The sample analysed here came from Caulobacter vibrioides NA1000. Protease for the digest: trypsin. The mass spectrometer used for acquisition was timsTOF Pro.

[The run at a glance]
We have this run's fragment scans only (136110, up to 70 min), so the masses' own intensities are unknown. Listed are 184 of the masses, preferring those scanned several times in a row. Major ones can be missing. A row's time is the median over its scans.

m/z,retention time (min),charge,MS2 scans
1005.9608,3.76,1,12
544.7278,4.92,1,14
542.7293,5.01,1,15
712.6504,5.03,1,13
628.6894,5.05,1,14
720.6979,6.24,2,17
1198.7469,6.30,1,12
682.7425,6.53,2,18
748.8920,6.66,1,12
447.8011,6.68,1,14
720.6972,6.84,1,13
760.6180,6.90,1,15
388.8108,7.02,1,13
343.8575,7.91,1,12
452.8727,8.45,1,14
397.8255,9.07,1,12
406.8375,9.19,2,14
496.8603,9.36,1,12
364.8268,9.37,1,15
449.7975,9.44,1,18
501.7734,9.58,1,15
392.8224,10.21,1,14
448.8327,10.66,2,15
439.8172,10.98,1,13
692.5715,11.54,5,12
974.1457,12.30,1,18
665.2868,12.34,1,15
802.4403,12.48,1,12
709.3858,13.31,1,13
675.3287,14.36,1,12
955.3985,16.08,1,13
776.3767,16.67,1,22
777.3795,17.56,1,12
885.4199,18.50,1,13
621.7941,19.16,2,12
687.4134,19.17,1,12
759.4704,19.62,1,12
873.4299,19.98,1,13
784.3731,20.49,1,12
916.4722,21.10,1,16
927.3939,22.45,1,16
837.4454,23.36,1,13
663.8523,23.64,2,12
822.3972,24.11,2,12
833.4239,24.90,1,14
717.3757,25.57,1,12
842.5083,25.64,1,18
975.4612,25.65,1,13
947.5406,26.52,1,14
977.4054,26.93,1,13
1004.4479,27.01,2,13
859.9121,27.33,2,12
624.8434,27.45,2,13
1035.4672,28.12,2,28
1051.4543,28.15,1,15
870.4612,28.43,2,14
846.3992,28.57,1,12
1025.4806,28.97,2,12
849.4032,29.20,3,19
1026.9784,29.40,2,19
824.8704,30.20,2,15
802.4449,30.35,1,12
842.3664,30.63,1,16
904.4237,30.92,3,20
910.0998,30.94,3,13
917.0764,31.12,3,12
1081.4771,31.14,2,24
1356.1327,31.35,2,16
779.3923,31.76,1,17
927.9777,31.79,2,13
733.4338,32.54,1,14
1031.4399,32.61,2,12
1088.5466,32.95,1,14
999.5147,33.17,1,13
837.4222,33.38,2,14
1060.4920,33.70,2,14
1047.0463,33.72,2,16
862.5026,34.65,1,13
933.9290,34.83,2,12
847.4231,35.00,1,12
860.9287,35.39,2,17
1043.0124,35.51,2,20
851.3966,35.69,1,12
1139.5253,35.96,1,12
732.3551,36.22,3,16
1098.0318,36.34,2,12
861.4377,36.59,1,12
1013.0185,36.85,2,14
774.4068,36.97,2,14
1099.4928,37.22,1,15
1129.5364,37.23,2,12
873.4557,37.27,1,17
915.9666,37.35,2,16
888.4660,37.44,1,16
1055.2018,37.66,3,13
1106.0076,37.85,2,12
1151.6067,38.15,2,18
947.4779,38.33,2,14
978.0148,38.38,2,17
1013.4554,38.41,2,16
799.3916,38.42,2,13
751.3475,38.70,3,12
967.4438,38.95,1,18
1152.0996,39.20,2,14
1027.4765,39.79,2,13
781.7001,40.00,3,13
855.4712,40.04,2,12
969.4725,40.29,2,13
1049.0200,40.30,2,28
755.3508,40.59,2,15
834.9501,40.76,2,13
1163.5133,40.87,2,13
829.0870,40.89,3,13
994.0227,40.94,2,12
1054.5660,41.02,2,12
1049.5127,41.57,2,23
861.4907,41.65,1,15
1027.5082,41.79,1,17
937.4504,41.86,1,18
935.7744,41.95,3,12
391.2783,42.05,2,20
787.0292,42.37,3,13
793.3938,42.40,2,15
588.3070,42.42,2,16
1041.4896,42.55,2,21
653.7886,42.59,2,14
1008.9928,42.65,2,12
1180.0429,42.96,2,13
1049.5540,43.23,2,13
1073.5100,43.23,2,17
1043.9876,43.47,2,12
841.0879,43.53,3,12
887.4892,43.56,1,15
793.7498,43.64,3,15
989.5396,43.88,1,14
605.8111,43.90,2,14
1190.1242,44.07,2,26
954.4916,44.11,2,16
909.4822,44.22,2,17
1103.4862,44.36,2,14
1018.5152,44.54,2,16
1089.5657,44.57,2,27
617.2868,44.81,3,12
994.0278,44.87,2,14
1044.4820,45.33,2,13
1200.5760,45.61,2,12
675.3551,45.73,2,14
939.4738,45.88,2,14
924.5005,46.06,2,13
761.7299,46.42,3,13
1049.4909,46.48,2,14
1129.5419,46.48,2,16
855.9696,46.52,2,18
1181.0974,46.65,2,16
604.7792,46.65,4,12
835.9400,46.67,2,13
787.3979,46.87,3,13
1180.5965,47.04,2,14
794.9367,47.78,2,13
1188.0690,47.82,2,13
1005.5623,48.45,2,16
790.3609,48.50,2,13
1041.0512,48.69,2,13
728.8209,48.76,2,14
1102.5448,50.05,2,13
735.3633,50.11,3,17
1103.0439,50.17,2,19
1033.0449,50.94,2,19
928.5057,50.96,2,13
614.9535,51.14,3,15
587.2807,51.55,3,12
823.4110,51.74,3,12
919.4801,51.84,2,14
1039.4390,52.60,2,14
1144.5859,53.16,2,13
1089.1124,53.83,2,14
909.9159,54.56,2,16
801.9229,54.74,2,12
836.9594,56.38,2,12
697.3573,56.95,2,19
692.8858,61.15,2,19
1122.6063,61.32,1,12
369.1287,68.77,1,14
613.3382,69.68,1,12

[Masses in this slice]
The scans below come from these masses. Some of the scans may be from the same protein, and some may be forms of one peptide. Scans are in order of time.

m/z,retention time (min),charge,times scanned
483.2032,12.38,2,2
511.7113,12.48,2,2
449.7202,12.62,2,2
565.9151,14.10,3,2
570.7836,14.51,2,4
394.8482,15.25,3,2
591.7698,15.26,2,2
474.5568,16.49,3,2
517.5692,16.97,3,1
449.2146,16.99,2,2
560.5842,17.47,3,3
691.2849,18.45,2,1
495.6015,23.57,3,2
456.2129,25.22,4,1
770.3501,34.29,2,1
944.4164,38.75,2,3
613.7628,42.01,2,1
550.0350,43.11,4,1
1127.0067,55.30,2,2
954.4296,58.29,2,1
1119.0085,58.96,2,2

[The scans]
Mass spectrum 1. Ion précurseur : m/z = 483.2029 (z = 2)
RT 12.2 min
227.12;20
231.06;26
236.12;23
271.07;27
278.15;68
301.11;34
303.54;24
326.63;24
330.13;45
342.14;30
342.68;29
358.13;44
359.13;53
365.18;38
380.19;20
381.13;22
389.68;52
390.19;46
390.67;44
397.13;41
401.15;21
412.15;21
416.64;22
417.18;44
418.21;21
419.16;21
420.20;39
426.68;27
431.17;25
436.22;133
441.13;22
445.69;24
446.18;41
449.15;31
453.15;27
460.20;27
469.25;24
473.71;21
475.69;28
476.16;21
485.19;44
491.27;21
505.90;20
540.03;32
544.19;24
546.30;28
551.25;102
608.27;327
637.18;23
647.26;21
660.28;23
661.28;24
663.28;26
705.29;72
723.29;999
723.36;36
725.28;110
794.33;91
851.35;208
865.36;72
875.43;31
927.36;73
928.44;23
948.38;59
Best match: GGGADGDASMK
Certainty: firm
Close rivals: none close
Fragment ions: 278.15 = y2, 301.11 = internal-GGAD, 358.13 = b5, 365.18 = y3, 417.18 = y9-H2O²⁺, 418.21 = y4-H2O, 436.22 = y4, 445.69 = y10-H2O²⁺, 551.25 = y5, 608.27 = y6, 705.29 = y7-H2O, 723.29 = y7, 794.33 = y8, 851.35 = y9

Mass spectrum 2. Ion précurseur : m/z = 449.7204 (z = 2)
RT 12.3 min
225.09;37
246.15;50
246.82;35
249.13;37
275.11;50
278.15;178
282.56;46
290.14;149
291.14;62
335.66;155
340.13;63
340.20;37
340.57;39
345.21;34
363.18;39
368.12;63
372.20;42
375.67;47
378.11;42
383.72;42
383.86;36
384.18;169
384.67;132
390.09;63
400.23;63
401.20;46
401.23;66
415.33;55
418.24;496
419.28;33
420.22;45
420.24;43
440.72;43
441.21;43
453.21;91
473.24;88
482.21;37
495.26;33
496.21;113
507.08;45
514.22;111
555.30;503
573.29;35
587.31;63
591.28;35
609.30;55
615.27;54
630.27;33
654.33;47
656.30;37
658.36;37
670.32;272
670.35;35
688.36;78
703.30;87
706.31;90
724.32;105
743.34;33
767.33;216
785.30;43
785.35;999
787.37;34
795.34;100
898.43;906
Best match: LDDHKDR
Certainty: firm
Close rivals: none close
Fragment ions: 278.15 = y4²⁺, 290.14 = y2, 335.66 = y5²⁺, 384.18 = y6-H2O²⁺, 384.67 = y6-NH3²⁺, 400.23 = y3-H2O, 418.24 = y3, 440.72 = parent-H2O²⁺, 441.21 = parent-NH3²⁺, 496.21 = internal-DDHK, 555.30 = y4, 591.28 = b5-H2O, 609.30 = b5, 670.32 = y5, 706.31 = b6-H2O, 724.32 = b6, 767.33 = y6-H2O, 785.35 = y6, 898.43 = parent

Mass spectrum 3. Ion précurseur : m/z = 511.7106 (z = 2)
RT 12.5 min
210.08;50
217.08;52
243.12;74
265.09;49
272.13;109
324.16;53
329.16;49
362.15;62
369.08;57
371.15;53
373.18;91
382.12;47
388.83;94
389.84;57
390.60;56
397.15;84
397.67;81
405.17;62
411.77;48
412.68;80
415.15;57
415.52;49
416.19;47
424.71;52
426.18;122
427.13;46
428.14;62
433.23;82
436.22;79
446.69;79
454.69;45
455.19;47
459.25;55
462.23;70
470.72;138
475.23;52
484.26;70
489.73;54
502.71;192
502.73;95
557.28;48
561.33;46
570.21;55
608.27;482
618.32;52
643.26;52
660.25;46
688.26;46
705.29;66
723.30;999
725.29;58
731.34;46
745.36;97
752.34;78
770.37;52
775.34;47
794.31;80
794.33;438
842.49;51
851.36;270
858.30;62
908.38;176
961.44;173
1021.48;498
Against scan 1, the neutral mass is about 57.02 Da heavier. Recurring here: scan 1's y4, y6, y7, y8 and y9. Shifted by that mass: scan 1's b5 to 415.15 (b6 here).
Best match: GGGGADGDASMK
Certainty: firm
Close rivals: none close
Fragment ions: 362.15 = y7²⁺, 397.15 = b6-H2O, 397.67 = y8²⁺, 415.15 = b6, 426.18 = y9²⁺, 436.22 = y4, 454.69 = y10²⁺, 455.19 = y10²⁺ M+1, 502.71 = parent-H2O²⁺, 608.27 = y6, 705.29 = y7-H2O, 723.30 = y7, 794.33 = y8, 851.36 = y9, 858.30 = b11-H2O, 908.38 = y10

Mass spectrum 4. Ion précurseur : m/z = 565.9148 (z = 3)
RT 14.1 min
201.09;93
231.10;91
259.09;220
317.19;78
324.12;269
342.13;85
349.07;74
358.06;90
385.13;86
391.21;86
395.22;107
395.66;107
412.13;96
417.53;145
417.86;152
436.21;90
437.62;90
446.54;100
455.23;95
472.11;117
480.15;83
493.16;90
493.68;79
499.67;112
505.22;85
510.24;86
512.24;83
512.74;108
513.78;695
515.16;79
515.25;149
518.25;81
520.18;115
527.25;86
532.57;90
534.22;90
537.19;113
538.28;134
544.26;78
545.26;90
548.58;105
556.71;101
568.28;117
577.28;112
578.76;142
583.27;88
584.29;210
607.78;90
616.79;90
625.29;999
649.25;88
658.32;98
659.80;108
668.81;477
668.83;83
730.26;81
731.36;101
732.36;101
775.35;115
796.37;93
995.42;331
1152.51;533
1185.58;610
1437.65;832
Best match: EETSPEDIHGM(ox)HAAR
Certainty: good
Close rivals: none close
Fragment ions: 231.10 = a2, 259.09 = b2, 317.19 = y3, 342.13 = b3-H2O, 512.24 = y9²⁺, 625.29 = y11²⁺, 659.80 = y12-H2O²⁺, 668.81 = y12²⁺, 775.35 = y14-NH3²⁺, 1152.51 = y10, 1185.58 = y11-CH4SO, 1437.65 = y13

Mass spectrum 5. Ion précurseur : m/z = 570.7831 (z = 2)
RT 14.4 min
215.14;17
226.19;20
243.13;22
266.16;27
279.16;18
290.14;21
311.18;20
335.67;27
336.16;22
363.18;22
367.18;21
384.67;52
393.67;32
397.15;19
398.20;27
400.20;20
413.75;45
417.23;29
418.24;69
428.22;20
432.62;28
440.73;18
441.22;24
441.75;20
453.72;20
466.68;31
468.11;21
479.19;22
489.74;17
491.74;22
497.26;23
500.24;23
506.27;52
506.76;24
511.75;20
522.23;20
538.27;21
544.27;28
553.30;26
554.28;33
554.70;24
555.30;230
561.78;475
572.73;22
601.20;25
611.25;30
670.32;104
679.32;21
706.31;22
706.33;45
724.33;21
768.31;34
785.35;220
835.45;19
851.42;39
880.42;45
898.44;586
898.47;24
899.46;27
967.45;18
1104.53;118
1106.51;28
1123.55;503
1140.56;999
Relative to scan 2, the neutral mass is about 242.13 Da heavier. Recurring here: scan 2's y2, y3, y4, y5, y5²⁺ and y6. Shifted by that mass: scan 2's b5 to 851.42 (b7 here).
Best match: EILDDHKDR
Certainty: firm
Close rivals: none close
Fragment ions: 215.14 = a2, 243.13 = b2, 266.16 = internal-HK, 290.14 = y2, 335.67 = y5²⁺, 384.67 = y6-NH3²⁺, 418.24 = y3, 441.22 = y7-NH3²⁺, 497.26 = y8-H2O²⁺, 506.27 = y8²⁺, 538.27 = y4-NH3, 555.30 = y4, 561.78 = parent-H2O²⁺, 670.32 = y5, 768.31 = y6-NH3, 785.35 = y6, 851.42 = b7, 880.42 = y7-H2O, 898.44 = y7, 1140.56 = parent

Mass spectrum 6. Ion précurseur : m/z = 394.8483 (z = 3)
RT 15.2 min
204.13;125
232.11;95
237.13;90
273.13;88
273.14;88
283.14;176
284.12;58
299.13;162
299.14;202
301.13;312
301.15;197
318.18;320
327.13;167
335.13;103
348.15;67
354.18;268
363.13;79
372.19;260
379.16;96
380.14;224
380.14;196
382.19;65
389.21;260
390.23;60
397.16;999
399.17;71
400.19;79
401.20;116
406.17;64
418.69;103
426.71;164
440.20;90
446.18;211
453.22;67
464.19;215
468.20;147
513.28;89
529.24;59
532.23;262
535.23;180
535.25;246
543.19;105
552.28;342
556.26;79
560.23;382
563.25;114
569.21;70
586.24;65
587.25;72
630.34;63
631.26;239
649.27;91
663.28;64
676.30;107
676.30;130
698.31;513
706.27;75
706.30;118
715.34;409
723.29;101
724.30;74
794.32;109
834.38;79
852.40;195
Best match: AC(cam)VHYYANGK
Certainty: firm
Close rivals: none close
Fragment ions: 301.15 = y3-NH3, 318.18 = y3, 372.19 = y4-NH3, 389.21 = y4, 397.16 = internal-C(cam)VH, 400.19 = internal-VHY, 406.17 = internal-YANG, 426.71 = y7²⁺, 464.19 = internal-HYY, 468.20 = b4, 535.23 = internal-HYYA, 535.25 = y5-NH3, 552.28 = y5, 556.26 = y9²⁺, 631.26 = b5, 698.31 = y6-NH3, 715.34 = y6, 794.32 = b6, 852.40 = y7

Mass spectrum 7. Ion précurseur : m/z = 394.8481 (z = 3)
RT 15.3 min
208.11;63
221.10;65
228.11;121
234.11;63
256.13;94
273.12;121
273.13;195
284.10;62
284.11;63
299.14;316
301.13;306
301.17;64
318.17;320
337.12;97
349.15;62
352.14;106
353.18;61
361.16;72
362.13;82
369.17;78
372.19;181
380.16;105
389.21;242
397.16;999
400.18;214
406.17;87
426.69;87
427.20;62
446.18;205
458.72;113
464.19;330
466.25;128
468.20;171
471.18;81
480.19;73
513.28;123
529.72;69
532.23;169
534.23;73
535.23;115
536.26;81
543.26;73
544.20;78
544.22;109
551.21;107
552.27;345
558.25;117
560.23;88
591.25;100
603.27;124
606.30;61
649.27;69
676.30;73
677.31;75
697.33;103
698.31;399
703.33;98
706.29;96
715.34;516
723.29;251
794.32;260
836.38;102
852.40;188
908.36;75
Same precursor as scan 6 and at about the same time. The peaks in common include that scan's b4, b6, y3, y4, y5, y6 and y7.
Best match: AC(cam)VHYYANGK
Certainty: firm
Close rivals: none close
Fragment ions: 318.17 = y3, 372.19 = y4-NH3, 389.21 = y4, 397.16 = internal-C(cam)VH, 406.17 = internal-YANG, 426.69 = y7²⁺, 464.19 = internal-HYY, 468.20 = b4, 535.23 = internal-HYYA, 552.27 = y5, 560.23 = internal-C(cam)VHY, 698.31 = y6-NH3, 715.34 = y6, 794.32 = b6, 852.40 = y7

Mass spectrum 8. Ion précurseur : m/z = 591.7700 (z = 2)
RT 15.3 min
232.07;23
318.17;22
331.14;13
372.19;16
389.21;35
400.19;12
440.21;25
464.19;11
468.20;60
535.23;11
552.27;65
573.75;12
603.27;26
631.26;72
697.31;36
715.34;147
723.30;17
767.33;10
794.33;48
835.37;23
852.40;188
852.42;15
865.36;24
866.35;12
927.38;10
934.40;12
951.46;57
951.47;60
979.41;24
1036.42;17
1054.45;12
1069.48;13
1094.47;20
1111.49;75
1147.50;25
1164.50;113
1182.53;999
The same neutral mass as scan 6, at another charge and at about the same time. The peaks in common include scan 6's b4, b5, b6, y3, y4, y5, y6 and y7.
Best match: AC(cam)VHYYANGK
Certainty: firm
Close rivals: none close
Fragment ions: 232.07 = b2, 318.17 = y3, 331.14 = b3, 372.19 = y4-NH3, 389.21 = y4, 400.19 = internal-VHY, 440.21 = a4, 464.19 = internal-HYY, 468.20 = b4, 535.23 = internal-HYYA, 552.27 = y5, 603.27 = a5, 631.26 = b5, 715.34 = y6, 794.33 = b6, 835.37 = y7-NH3, 852.40 = y7, 865.36 = b7, 951.47 = y8, 979.41 = b8, 1036.42 = b9, 1094.47 = y9-NH3, 1111.49 = y9, 1182.53 = parent

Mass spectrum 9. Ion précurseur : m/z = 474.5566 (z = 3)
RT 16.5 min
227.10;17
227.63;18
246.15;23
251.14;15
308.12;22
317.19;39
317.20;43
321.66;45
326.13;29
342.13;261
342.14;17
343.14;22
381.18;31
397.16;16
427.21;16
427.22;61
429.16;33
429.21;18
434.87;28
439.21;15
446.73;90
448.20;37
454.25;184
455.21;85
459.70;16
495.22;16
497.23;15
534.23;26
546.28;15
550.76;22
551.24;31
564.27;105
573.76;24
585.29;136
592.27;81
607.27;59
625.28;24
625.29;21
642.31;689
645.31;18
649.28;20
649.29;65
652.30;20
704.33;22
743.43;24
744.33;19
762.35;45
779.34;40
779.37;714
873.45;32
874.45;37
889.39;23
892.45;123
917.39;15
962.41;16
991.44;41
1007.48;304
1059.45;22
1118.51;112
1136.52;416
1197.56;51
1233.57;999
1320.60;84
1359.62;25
Best match: TSPEDIHGMHAAR
Certainty: firm
Close rivals: none close
Fragment ions: 227.10 = internal-PE, 227.63 = y4²⁺, 246.15 = y2, 321.66 = y6²⁺, 326.13 = internal-HGM, 342.13 = internal-PED, 429.16 = internal-SPED, 439.21 = internal-IHGM, 446.73 = y8²⁺, 454.25 = y4, 455.21 = internal-PEDI, 585.29 = y5, 592.27 = internal-PEDIH, 625.28 = b6-H2O, 625.29 = y6-NH3, 642.31 = y6, 649.29 = internal-PEDIHG, 652.30 = y12-NH3²⁺, 779.37 = y7, 892.45 = y8, 1007.48 = y9, 1118.51 = y10-H2O, 1136.52 = y10, 1233.57 = y11, 1320.60 = y12

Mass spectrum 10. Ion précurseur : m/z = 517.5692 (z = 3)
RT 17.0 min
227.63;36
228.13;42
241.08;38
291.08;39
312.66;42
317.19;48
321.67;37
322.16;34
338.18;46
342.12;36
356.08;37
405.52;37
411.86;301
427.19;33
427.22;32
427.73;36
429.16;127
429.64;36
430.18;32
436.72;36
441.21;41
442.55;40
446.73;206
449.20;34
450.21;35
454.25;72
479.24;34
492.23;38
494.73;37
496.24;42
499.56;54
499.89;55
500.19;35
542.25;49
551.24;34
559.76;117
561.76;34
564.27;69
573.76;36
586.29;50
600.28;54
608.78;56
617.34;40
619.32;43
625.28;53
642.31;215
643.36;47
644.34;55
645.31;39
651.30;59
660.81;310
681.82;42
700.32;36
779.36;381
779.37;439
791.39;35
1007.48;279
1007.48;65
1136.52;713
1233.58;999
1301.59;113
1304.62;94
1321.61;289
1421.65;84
Compared with scan 9, the neutral mass is about 129.04 Da heavier. Recurring here: that scan's y4, y4²⁺, y6, y7, y8²⁺, y9, y10 and y11.
Best match: ETSPEDIHGMHAAR
Certainty: firm
Close rivals: none close
Fragment ions: 227.63 = y4²⁺, 411.86 = y11³⁺, 429.16 = internal-SPED, 446.73 = y8²⁺, 454.25 = y4, 559.76 = y10-H2O²⁺, 608.78 = y11-NH3²⁺, 625.28 = y6-NH3, 642.31 = y6, 660.81 = y12²⁺, 779.37 = y7, 1007.48 = y9, 1136.52 = y10, 1233.58 = y11, 1421.65 = y13

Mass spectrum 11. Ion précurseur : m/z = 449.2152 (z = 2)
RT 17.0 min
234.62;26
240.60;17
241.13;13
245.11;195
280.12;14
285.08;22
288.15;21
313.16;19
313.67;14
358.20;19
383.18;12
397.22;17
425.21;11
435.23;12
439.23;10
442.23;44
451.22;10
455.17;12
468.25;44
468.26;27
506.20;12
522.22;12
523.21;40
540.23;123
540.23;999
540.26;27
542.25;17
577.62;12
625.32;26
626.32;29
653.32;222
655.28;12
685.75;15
Best match: RMHDIPE
Certainty: good
Close rivals: none close
Fragment ions: 245.11 = y2, 288.15 = b2, 358.20 = y3, 397.22 = a3, 425.21 = b3, 522.22 = b4-H2O, 523.21 = b4-NH3, 540.23 = b4, 625.32 = a5, 653.32 = b5

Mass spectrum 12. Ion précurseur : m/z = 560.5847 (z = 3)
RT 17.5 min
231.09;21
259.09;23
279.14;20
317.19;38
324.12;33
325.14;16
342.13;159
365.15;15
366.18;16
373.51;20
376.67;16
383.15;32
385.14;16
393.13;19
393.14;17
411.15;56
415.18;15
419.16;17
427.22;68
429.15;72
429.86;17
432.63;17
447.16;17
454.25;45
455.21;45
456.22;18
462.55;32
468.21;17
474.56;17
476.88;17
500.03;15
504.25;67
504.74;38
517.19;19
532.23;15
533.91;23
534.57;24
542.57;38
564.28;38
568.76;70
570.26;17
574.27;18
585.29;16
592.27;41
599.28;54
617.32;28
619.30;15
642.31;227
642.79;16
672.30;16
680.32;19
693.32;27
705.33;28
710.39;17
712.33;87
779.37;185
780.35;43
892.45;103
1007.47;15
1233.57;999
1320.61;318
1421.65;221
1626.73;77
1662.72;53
Against scan 4, this peptide measures about 15.99 Da lighter. The peaks in common include scan 4's y3. Moved by the same mass, divided by the ion's charge: scan 4's y9²⁺ to 504.25, y13 to 1421.65.
Best match: EETSPEDIHGMHAAR
Certainty: firm
Close rivals: none close
Fragment ions: 317.19 = y3, 342.13 = b3-H2O, 366.18 = internal-DIH, 415.18 = internal-ETSP, 429.15 = b4-H2O, 447.16 = b4, 454.25 = y4, 455.21 = internal-PEDI, 474.56 = y13³⁺, 504.25 = y9²⁺, 568.76 = y10²⁺, 585.29 = y5, 592.27 = internal-PEDIH, 642.31 = y6, 779.37 = y7, 892.45 = y8, 1007.47 = y9, 1233.57 = y11, 1320.61 = y12, 1421.65 = y13

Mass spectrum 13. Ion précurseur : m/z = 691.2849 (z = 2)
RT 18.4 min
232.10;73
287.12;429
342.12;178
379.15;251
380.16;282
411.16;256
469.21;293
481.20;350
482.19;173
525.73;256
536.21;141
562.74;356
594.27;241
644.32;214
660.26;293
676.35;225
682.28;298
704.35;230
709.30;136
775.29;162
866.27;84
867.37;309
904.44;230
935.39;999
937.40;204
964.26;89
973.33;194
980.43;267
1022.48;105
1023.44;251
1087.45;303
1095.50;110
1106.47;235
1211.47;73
Compared with scan 12, the neutral mass is about 298.18 Da lighter. Shifted by that mass: that scan's y7 to 481.20 (y4 here), y8 to 594.27 (y5 here), y9 to 709.30 (y6 here), y11 to 935.39 (y8 here).
Best match: EETSPEDIHGMH
Certainty: good
Close rivals: none close
Fragment ions: 287.12 = y2, 342.12 = b3-H2O, 481.20 = y4, 594.27 = y5, 682.28 = parent-H2O²⁺, 709.30 = y6, 935.39 = y8

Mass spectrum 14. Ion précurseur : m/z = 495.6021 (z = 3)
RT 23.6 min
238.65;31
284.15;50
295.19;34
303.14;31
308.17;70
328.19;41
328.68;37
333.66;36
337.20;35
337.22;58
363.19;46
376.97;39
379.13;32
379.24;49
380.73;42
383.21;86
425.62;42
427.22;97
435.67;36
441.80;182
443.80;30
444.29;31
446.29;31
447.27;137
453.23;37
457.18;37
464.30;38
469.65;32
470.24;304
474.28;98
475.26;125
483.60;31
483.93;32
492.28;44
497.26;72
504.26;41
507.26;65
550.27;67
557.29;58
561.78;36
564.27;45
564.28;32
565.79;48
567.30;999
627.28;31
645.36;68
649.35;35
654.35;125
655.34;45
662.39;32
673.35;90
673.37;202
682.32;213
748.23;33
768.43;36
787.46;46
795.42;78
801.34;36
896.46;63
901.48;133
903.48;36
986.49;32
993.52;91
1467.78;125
Best match: QLLHPTIDPSAHR
Certainty: firm
Close rivals: none close
Fragment ions: 284.15 = y5²⁺, 337.22 = b3-H2O, 383.21 = y3, 427.22 = internal-PTID, 470.24 = y4, 474.28 = b4-H2O, 475.26 = b4-NH3, 497.26 = y9²⁺, 550.27 = y5-NH3, 557.29 = y10-NH3²⁺, 565.79 = y10²⁺, 567.30 = y5, 673.37 = b6-NH3, 682.32 = y6, 795.42 = y7, 896.46 = y8, 901.48 = b8-NH3, 993.52 = y9

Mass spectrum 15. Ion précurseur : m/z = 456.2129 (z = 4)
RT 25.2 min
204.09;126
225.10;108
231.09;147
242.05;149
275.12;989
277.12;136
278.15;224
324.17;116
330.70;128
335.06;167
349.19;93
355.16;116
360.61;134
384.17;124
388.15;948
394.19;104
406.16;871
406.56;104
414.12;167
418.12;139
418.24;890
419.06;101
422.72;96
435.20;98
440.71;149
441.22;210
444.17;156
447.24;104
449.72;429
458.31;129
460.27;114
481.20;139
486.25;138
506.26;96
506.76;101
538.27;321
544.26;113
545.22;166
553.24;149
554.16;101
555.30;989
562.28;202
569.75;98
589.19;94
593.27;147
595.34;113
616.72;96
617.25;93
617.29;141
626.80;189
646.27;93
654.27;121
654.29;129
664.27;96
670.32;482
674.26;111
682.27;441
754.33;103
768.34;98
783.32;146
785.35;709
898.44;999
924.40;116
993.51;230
Compared with scan 5, the neutral mass is about 681.27 Da heavier. Recurring here: scan 5's y3, y4, y5, y6, y7 and y8²⁺. Moved by the same mass: that scan's b2 to 924.40 (b7 here).
Best match: HHMFEEILDDHKDR
Certainty: firm
Close rivals: none close
Fragment ions: 275.12 = b2, 277.12 = b4²⁺, 278.15 = y4²⁺, 384.17 = y6-H2O²⁺, 388.15 = b3-H2O, 406.16 = b3, 418.24 = y3, 449.72 = y7²⁺, 481.20 = internal-LDDH, 506.26 = y8²⁺, 506.76 = y8²⁺ M+1, 538.27 = y4-NH3, 545.22 = internal-HMFE, 555.30 = y4, 664.27 = b5-H2O, 670.32 = y5, 682.27 = b5, 785.35 = y6, 898.44 = y7, 924.40 = b7, 993.51 = y8-H2O

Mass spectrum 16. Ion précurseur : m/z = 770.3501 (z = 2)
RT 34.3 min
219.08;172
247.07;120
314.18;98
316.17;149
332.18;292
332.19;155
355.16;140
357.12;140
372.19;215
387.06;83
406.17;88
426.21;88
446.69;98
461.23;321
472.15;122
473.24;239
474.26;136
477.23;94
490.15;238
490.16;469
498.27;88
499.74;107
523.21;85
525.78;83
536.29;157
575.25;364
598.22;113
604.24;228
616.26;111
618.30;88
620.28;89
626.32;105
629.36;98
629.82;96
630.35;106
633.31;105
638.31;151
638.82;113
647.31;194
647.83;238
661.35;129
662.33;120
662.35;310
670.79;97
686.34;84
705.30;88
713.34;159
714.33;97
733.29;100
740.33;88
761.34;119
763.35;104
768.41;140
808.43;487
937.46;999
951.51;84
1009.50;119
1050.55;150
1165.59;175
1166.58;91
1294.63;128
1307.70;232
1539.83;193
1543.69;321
Best match: DMQDIEFTVEQGK
Certainty: firm
Close rivals: none close
Fragment ions: 219.08 = a2, 247.07 = b2, 332.19 = y3, 357.12 = b3-H2O, 461.23 = y4, 472.15 = b4-H2O, 490.16 = b4, 525.78 = y9²⁺, 638.31 = y11-H2O²⁺, 638.82 = y11-NH3²⁺, 647.31 = y11²⁺, 661.35 = y6, 761.34 = parent-H2O²⁺, 808.43 = y7, 937.46 = y8, 1050.55 = y9, 1165.59 = y10

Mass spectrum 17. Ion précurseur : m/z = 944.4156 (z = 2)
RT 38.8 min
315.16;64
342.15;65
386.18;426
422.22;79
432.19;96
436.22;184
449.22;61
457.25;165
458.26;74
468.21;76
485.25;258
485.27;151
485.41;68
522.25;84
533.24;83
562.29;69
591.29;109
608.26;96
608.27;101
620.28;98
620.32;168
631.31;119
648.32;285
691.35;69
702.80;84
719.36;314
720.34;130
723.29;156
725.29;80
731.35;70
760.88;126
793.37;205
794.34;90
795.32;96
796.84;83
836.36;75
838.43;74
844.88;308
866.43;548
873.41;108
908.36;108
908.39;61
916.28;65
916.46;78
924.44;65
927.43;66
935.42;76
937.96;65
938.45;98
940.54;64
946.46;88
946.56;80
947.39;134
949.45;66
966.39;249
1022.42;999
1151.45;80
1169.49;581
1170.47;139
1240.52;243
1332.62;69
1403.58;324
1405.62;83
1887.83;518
Relative to scan 3, this peptide measures about 865.41 Da heavier. Recurring here: that scan's y4, y6, y7, y8 and y10.
Best match: AQWVYAFGGGGADGDASMK
Certainty: firm
Close rivals: none close
Fragment ions: 386.18 = b3, 436.22 = y4, 449.22 = internal-WVY, 485.25 = b4, 533.24 = y5-H2O, 608.27 = y6, 620.32 = a5, 648.32 = b5, 719.36 = b6, 723.29 = y7, 794.34 = y8, 836.36 = y17-NH3²⁺, 838.43 = a7, 844.88 = y17²⁺, 866.43 = b7, 908.39 = y10, 935.42 = parent-H2O²⁺, 947.39 = y11-H2O, 1022.42 = y12, 1169.49 = y13, 1240.52 = y14, 1403.58 = y15, 1887.83 = parent

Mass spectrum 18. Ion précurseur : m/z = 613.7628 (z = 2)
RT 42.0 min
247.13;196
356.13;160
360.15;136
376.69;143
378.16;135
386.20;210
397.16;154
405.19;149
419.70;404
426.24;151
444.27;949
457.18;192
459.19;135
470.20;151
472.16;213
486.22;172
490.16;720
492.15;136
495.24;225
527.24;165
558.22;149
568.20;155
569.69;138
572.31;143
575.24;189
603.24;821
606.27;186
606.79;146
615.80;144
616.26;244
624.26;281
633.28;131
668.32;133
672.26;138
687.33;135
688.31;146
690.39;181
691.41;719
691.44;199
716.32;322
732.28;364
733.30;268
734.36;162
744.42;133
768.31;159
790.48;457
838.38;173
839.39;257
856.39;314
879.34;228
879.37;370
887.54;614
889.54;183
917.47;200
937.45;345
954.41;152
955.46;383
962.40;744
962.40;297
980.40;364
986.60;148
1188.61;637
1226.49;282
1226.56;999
Best match: DMQDIEFTVE
Certainty: firm
Close rivals: none close
Fragment ions: 247.13 = y2, 472.16 = b4-H2O, 490.16 = b4, 495.24 = y4, 603.24 = b5, 606.27 = y5-H2O, 732.28 = b6, 879.37 = b7, 962.40 = b8-H2O, 980.40 = b8

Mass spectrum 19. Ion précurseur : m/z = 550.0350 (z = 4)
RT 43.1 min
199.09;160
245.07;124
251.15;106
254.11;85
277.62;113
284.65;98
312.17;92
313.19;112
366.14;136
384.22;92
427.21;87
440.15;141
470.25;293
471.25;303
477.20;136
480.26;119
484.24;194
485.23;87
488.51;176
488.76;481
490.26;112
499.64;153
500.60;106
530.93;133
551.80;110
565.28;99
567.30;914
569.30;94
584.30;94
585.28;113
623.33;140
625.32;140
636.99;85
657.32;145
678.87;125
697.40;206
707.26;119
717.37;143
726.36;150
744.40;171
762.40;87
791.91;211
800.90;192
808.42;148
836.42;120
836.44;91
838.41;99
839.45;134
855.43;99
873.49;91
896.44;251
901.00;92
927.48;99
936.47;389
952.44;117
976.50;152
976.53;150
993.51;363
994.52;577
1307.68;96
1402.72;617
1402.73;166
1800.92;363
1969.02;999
Against scan 14, this peptide measures about 712.33 Da heavier. Shared peaks include that scan's y4, y5 and y9.
Best match: VEPASLDQ(deam)LLHPTIDPSAHR
Certainty: good
Close rivals: none close
Fragment ions: 251.15 = internal-LH, 312.17 = y2, 427.21 = internal-PTID, 470.25 = y4, 484.24 = b5, 567.30 = y5, 678.87 = y12²⁺, 791.91 = y14-H2O²⁺, 800.90 = y14²⁺, 855.43 = b16-H2O²⁺, 896.44 = y8, 927.48 = y17-H2O²⁺, 936.47 = y17²⁺, 976.50 = y9-NH3, 993.51 = y9, 1402.72 = b13, 1800.92 = y16, 1969.02 = y18

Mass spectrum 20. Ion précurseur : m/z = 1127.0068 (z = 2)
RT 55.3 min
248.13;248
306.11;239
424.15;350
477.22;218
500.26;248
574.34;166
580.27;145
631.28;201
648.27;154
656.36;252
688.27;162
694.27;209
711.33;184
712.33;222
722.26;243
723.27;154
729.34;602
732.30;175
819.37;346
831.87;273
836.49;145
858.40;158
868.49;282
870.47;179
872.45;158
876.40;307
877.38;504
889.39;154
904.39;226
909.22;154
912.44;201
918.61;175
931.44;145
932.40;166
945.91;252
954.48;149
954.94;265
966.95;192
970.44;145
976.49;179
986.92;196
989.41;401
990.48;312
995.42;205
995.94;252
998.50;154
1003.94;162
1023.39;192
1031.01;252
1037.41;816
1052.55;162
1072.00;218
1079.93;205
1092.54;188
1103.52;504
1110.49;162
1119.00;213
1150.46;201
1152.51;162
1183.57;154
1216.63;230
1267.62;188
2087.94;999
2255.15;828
Best match: ASM(ox)PGMMDTVLNLGLNDETVE
Certainty: fair
Close rivals: ASMPGMM(ox)DTVLNLGLNDETVE [speculative]; ASMPGM(ox)MDTVLNLGLNDETVE [speculative]
Fragment ions for the leading candidate: 306.11 = b3, 477.22 = y4, 688.27 = y6-H2O, 819.37 = y7, 876.40 = y8, 1037.41 = b10, 1103.52 = y10, 2087.94 = b20-H2O

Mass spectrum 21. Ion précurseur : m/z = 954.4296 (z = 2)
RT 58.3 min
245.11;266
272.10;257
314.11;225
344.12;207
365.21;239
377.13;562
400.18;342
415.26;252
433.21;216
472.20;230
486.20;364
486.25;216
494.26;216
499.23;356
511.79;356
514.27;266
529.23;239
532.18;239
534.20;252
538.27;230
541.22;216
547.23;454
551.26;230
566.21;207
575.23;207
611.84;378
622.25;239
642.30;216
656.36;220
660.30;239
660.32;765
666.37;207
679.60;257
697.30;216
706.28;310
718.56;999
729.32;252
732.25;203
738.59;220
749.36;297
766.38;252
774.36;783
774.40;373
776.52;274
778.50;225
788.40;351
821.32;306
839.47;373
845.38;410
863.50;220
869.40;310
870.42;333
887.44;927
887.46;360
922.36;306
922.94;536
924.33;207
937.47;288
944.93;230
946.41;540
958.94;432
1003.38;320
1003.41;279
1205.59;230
Best match: ASMPGMMDTVLNLGLNDE
Certainty: good
Close rivals: none close
Fragment ions: 377.13 = y3, 400.18 = internal-GLND, 472.20 = y4-H2O, 529.23 = y5-H2O, 547.23 = y5, 575.23 = b6, 642.30 = y6-H2O, 660.32 = y6, 706.28 = b7, 774.36 = y7, 870.42 = y8-NH3, 887.44 = y8, 922.36 = b9, 1003.41 = b10-H2O

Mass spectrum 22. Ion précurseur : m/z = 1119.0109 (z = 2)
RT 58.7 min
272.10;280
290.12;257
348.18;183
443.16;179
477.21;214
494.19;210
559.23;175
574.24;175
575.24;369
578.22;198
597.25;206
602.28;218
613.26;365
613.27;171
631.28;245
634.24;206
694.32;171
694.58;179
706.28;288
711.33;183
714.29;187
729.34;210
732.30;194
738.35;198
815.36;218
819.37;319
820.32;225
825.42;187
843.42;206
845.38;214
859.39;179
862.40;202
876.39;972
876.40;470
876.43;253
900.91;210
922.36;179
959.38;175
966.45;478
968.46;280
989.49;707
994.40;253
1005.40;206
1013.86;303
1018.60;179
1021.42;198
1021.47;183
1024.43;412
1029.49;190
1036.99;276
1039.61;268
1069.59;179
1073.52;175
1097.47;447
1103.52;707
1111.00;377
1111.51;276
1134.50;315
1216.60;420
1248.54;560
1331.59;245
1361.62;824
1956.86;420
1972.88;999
Compared with scan 21, this peptide measures about 329.16 Da heavier. The peaks in common include scan 21's b6, b7 and b9. Shifted by that mass: that scan's y5 to 876.40 (y8 here), y6 to 989.49 (y9 here), y7 to 1103.52 (y10 here), y8 to 1216.60 (y11 here).
Best match: ASMPGMMDTVLNLGLNDETVE
Certainty: firm
Close rivals: none close
Fragment ions: 290.12 = b3, 348.18 = y3, 477.21 = y4, 574.24 = y5-H2O, 575.24 = b6, 706.28 = b7, 819.37 = y7, 876.40 = y8, 922.36 = b9, 989.49 = y9, 1021.42 = b10, 1103.52 = y10, 1134.50 = b11, 1216.60 = y11, 1248.54 = b12, 1361.62 = b13, 1972.88 = b19-H2O

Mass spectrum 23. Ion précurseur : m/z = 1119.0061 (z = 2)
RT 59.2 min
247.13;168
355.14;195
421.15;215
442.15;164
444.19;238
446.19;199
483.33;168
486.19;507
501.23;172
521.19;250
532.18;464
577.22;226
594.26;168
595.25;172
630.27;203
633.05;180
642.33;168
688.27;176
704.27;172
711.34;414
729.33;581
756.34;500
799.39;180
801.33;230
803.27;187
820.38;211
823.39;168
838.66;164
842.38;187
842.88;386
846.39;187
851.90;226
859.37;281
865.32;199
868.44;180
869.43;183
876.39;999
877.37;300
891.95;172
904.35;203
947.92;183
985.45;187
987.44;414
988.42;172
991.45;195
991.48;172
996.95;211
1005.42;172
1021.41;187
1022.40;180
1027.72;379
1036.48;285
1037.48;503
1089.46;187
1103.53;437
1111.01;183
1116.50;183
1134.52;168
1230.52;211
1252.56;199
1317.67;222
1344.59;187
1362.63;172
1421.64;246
The same precursor as scan 22. The peaks in common include that scan's b10, b11, y8 and y10.
Best match: ASMPGMMDTVLNLGLNDETVE
Certainty: tentative
Close rivals: none close
Fragment ions: 247.13 = y2, 444.19 = b5, 688.27 = b7-H2O, 803.27 = b8-H2O, 859.37 = y8-NH3, 876.39 = y8, 904.35 = b9-H2O, 1021.41 = b10, 1103.53 = y10, 1116.50 = b11-H2O, 1134.52 = b11, 1230.52 = b12-H2O, 1344.59 = b13-NH3

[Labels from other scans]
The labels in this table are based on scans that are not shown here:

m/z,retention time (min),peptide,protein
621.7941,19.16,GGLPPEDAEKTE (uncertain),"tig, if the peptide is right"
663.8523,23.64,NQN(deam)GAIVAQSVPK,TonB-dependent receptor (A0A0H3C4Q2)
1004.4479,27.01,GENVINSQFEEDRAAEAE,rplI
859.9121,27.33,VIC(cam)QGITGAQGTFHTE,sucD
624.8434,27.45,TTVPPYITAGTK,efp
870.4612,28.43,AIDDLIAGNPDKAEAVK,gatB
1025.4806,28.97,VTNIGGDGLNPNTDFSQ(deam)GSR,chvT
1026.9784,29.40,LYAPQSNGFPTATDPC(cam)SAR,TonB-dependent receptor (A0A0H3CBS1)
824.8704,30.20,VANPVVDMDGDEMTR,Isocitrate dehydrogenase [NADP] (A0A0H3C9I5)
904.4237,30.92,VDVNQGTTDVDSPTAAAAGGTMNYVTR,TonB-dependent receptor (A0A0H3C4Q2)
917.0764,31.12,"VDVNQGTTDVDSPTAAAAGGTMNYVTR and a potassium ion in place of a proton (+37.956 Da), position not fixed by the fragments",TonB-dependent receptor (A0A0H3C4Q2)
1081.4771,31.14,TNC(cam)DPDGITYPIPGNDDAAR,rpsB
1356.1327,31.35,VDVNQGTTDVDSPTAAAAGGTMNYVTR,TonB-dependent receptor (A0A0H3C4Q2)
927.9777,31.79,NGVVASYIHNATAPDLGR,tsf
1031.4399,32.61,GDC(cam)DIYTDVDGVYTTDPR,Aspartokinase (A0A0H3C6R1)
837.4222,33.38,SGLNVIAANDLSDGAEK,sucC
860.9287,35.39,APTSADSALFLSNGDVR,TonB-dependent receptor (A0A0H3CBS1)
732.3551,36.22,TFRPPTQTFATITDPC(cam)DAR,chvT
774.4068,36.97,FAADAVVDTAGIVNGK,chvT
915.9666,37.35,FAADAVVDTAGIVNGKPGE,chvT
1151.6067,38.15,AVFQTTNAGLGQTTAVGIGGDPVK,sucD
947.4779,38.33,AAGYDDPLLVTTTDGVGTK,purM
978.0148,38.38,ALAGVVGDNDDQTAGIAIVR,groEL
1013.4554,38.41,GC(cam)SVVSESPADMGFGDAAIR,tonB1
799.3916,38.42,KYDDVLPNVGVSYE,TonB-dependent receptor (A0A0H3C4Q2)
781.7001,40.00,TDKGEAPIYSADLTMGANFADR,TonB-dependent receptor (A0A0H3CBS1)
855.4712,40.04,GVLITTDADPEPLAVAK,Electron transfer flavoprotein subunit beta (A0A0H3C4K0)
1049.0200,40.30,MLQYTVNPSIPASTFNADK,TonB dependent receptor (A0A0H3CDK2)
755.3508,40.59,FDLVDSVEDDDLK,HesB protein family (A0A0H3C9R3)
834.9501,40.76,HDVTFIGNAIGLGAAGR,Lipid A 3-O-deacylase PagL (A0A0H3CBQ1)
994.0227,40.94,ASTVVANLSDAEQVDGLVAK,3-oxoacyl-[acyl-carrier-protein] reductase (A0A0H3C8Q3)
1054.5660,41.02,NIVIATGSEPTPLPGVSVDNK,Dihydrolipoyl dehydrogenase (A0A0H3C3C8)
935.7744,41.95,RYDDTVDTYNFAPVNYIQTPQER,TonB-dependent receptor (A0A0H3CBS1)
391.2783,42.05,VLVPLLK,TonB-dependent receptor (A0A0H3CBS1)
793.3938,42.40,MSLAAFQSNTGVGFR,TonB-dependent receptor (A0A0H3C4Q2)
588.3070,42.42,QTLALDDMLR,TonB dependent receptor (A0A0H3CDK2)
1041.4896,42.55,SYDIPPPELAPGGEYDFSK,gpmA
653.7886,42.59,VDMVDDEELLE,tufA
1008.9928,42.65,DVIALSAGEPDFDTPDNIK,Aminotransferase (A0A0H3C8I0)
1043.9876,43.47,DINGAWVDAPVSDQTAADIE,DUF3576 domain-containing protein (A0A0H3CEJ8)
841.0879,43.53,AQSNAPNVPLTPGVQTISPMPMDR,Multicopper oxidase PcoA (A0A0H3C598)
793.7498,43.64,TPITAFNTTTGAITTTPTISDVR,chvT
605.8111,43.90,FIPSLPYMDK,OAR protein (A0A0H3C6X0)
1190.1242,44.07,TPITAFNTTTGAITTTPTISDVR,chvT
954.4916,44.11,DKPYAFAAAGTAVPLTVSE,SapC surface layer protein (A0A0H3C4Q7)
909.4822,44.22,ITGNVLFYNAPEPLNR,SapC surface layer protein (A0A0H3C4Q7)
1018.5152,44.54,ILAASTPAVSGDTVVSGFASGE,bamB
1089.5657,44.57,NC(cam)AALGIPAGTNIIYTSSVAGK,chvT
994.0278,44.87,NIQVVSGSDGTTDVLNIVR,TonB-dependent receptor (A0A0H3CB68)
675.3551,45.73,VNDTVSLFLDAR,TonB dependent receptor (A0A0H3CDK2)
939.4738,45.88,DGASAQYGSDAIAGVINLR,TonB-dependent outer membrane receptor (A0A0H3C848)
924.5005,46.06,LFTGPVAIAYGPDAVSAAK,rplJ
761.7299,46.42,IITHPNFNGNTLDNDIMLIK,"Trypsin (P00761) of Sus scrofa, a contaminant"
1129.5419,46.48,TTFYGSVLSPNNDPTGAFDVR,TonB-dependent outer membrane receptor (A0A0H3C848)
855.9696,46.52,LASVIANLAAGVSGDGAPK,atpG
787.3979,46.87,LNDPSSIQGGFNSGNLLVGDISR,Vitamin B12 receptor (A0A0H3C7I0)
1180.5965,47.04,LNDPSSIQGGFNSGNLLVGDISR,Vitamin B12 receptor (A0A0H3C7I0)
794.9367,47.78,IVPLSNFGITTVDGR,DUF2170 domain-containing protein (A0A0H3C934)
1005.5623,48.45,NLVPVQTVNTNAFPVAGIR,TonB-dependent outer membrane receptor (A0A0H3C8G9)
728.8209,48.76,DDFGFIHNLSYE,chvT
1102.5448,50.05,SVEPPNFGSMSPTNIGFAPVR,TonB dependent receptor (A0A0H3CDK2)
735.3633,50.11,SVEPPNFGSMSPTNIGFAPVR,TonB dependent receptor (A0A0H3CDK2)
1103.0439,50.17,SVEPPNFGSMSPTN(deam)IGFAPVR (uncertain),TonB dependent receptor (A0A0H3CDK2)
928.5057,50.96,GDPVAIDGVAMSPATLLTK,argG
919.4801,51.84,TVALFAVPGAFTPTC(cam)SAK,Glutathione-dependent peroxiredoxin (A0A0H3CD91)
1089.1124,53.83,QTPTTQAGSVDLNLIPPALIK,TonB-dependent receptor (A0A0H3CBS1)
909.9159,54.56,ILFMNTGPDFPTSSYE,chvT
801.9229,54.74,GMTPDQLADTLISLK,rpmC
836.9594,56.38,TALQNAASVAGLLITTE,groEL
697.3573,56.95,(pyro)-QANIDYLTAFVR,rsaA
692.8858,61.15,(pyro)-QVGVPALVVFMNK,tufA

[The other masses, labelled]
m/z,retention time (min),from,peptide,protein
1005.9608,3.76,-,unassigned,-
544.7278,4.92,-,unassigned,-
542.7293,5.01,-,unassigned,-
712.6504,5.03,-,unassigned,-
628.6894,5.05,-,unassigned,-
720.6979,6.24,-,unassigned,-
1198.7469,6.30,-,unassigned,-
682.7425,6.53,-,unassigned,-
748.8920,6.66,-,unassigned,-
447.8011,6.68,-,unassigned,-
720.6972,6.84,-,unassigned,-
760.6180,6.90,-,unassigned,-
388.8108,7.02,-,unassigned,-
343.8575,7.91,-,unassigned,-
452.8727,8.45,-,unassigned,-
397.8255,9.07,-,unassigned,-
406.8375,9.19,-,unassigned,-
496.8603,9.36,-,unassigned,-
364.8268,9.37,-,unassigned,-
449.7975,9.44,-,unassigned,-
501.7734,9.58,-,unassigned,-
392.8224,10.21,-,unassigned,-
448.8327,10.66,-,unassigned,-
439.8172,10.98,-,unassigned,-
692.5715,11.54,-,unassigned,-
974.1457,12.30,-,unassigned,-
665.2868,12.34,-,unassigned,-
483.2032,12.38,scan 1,GGGADGDASMK,"Pyruvate, phosphate dikinase (A0A0H3C7L8)"
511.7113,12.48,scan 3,GGGGADGDASMK,"Pyruvate, phosphate dikinase (A0A0H3C7L8)"
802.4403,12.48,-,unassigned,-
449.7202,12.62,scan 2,LDDHKDR,"Pyruvate, phosphate dikinase (A0A0H3C7L8)"
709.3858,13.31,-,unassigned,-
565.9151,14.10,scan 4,EETSPEDIHGM(ox)HAAR,"Pyruvate, phosphate dikinase (A0A0H3C7L8)"
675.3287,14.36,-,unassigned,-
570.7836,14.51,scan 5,EILDDHKDR,"Pyruvate, phosphate dikinase (A0A0H3C7L8)"
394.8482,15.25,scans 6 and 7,AC(cam)VHYYANGK,"Pyruvate, phosphate dikinase (A0A0H3C7L8)"
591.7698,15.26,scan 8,AC(cam)VHYYANGK,"Pyruvate, phosphate dikinase (A0A0H3C7L8)"
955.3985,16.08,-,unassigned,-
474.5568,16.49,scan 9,TSPEDIHGMHAAR,"Pyruvate, phosphate dikinase (A0A0H3C7L8)"
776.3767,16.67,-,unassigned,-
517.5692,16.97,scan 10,ETSPEDIHGMHAAR,"Pyruvate, phosphate dikinase (A0A0H3C7L8)"
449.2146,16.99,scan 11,RMHDIPE,"Pyruvate, phosphate dikinase (A0A0H3C7L8)"
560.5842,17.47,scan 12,EETSPEDIHGMHAAR,"Pyruvate, phosphate dikinase (A0A0H3C7L8)"
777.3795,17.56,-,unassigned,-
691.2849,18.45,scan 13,EETSPEDIHGMH,"Pyruvate, phosphate dikinase (A0A0H3C7L8)"
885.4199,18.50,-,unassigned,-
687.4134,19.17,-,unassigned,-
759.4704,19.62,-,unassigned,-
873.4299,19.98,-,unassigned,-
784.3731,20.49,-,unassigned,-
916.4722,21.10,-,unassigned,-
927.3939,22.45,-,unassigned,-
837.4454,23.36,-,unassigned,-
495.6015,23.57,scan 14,QLLHPTIDPSAHR,"Pyruvate, phosphate dikinase (A0A0H3C7L8)"
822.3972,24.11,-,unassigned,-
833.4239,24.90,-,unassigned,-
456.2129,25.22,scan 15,HHMFEEILDDHKDR,"Pyruvate, phosphate dikinase (A0A0H3C7L8)"
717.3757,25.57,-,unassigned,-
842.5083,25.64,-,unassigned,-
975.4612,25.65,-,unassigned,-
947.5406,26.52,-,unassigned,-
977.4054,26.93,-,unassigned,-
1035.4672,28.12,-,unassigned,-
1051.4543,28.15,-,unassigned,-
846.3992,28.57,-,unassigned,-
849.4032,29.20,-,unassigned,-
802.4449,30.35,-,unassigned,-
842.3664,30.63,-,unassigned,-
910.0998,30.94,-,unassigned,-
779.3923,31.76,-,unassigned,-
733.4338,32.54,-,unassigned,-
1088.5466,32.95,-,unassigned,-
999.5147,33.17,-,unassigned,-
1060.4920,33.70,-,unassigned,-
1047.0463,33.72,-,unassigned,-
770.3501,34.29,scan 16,DMQDIEFTVEQGK,"Pyruvate, phosphate dikinase (A0A0H3C7L8)"
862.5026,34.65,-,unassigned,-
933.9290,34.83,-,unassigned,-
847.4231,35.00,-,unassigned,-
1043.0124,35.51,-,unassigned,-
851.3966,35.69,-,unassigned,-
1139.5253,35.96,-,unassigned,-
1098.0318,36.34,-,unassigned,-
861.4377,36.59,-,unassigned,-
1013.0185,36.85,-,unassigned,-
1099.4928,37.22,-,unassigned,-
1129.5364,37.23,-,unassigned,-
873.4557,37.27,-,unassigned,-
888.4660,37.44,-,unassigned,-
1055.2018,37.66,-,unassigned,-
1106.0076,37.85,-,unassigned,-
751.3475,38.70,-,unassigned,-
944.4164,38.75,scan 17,AQWVYAFGGGGADGDASMK,"Pyruvate, phosphate dikinase (A0A0H3C7L8)"
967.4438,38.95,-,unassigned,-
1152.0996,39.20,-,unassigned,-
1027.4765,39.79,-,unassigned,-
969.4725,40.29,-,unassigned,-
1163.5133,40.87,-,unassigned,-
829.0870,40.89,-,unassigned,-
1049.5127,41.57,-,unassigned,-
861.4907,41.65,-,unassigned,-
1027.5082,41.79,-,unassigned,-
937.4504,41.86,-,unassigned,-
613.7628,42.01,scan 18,DMQDIEFTVE,"Pyruvate, phosphate dikinase (A0A0H3C7L8)"
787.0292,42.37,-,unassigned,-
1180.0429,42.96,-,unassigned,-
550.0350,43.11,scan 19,VEPASLDQ(deam)LLHPTIDPSAHR,"Pyruvate, phosphate dikinase (A0A0H3C7L8)"
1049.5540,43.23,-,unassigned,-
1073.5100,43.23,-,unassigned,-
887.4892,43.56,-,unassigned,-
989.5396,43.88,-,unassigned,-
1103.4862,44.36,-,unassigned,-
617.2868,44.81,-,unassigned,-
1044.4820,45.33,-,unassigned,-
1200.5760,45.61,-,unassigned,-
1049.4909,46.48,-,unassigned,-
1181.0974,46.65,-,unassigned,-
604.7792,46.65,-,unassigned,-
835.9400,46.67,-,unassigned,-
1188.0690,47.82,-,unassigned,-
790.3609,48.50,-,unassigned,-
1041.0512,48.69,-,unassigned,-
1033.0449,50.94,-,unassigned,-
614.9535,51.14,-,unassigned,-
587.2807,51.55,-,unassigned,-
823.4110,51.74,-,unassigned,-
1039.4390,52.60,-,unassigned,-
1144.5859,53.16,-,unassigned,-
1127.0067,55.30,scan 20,ASM(ox)PGMMDTVLNLGLNDETVE (site uncertain),"Pyruvate, phosphate dikinase (A0A0H3C7L8)"
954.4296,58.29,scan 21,ASMPGMMDTVLNLGLNDE,"Pyruvate, phosphate dikinase (A0A0H3C7L8)"
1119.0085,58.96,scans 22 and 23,ASMPGMMDTVLNLGLNDETVE,"Pyruvate, phosphate dikinase (A0A0H3C7L8)"
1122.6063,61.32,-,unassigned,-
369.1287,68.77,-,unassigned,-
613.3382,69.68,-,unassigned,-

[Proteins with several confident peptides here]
- Scans 1, 2, 3, 4, 5, 6, 7, 8, 9, 10, 11, 12, 13, 14, 15, 16, 17, 18, 19, 20, 21 and 22: 18 peptides of Pyruvate, phosphate dikinase (CCNA_01538, A0A0H3C7L8). These scans cover residues 9-27, 57-66, 108-128, 160-173, 235-241, 340-352, 390-409 and 449-463 of its 896 residues. Scan 23 may belong here too.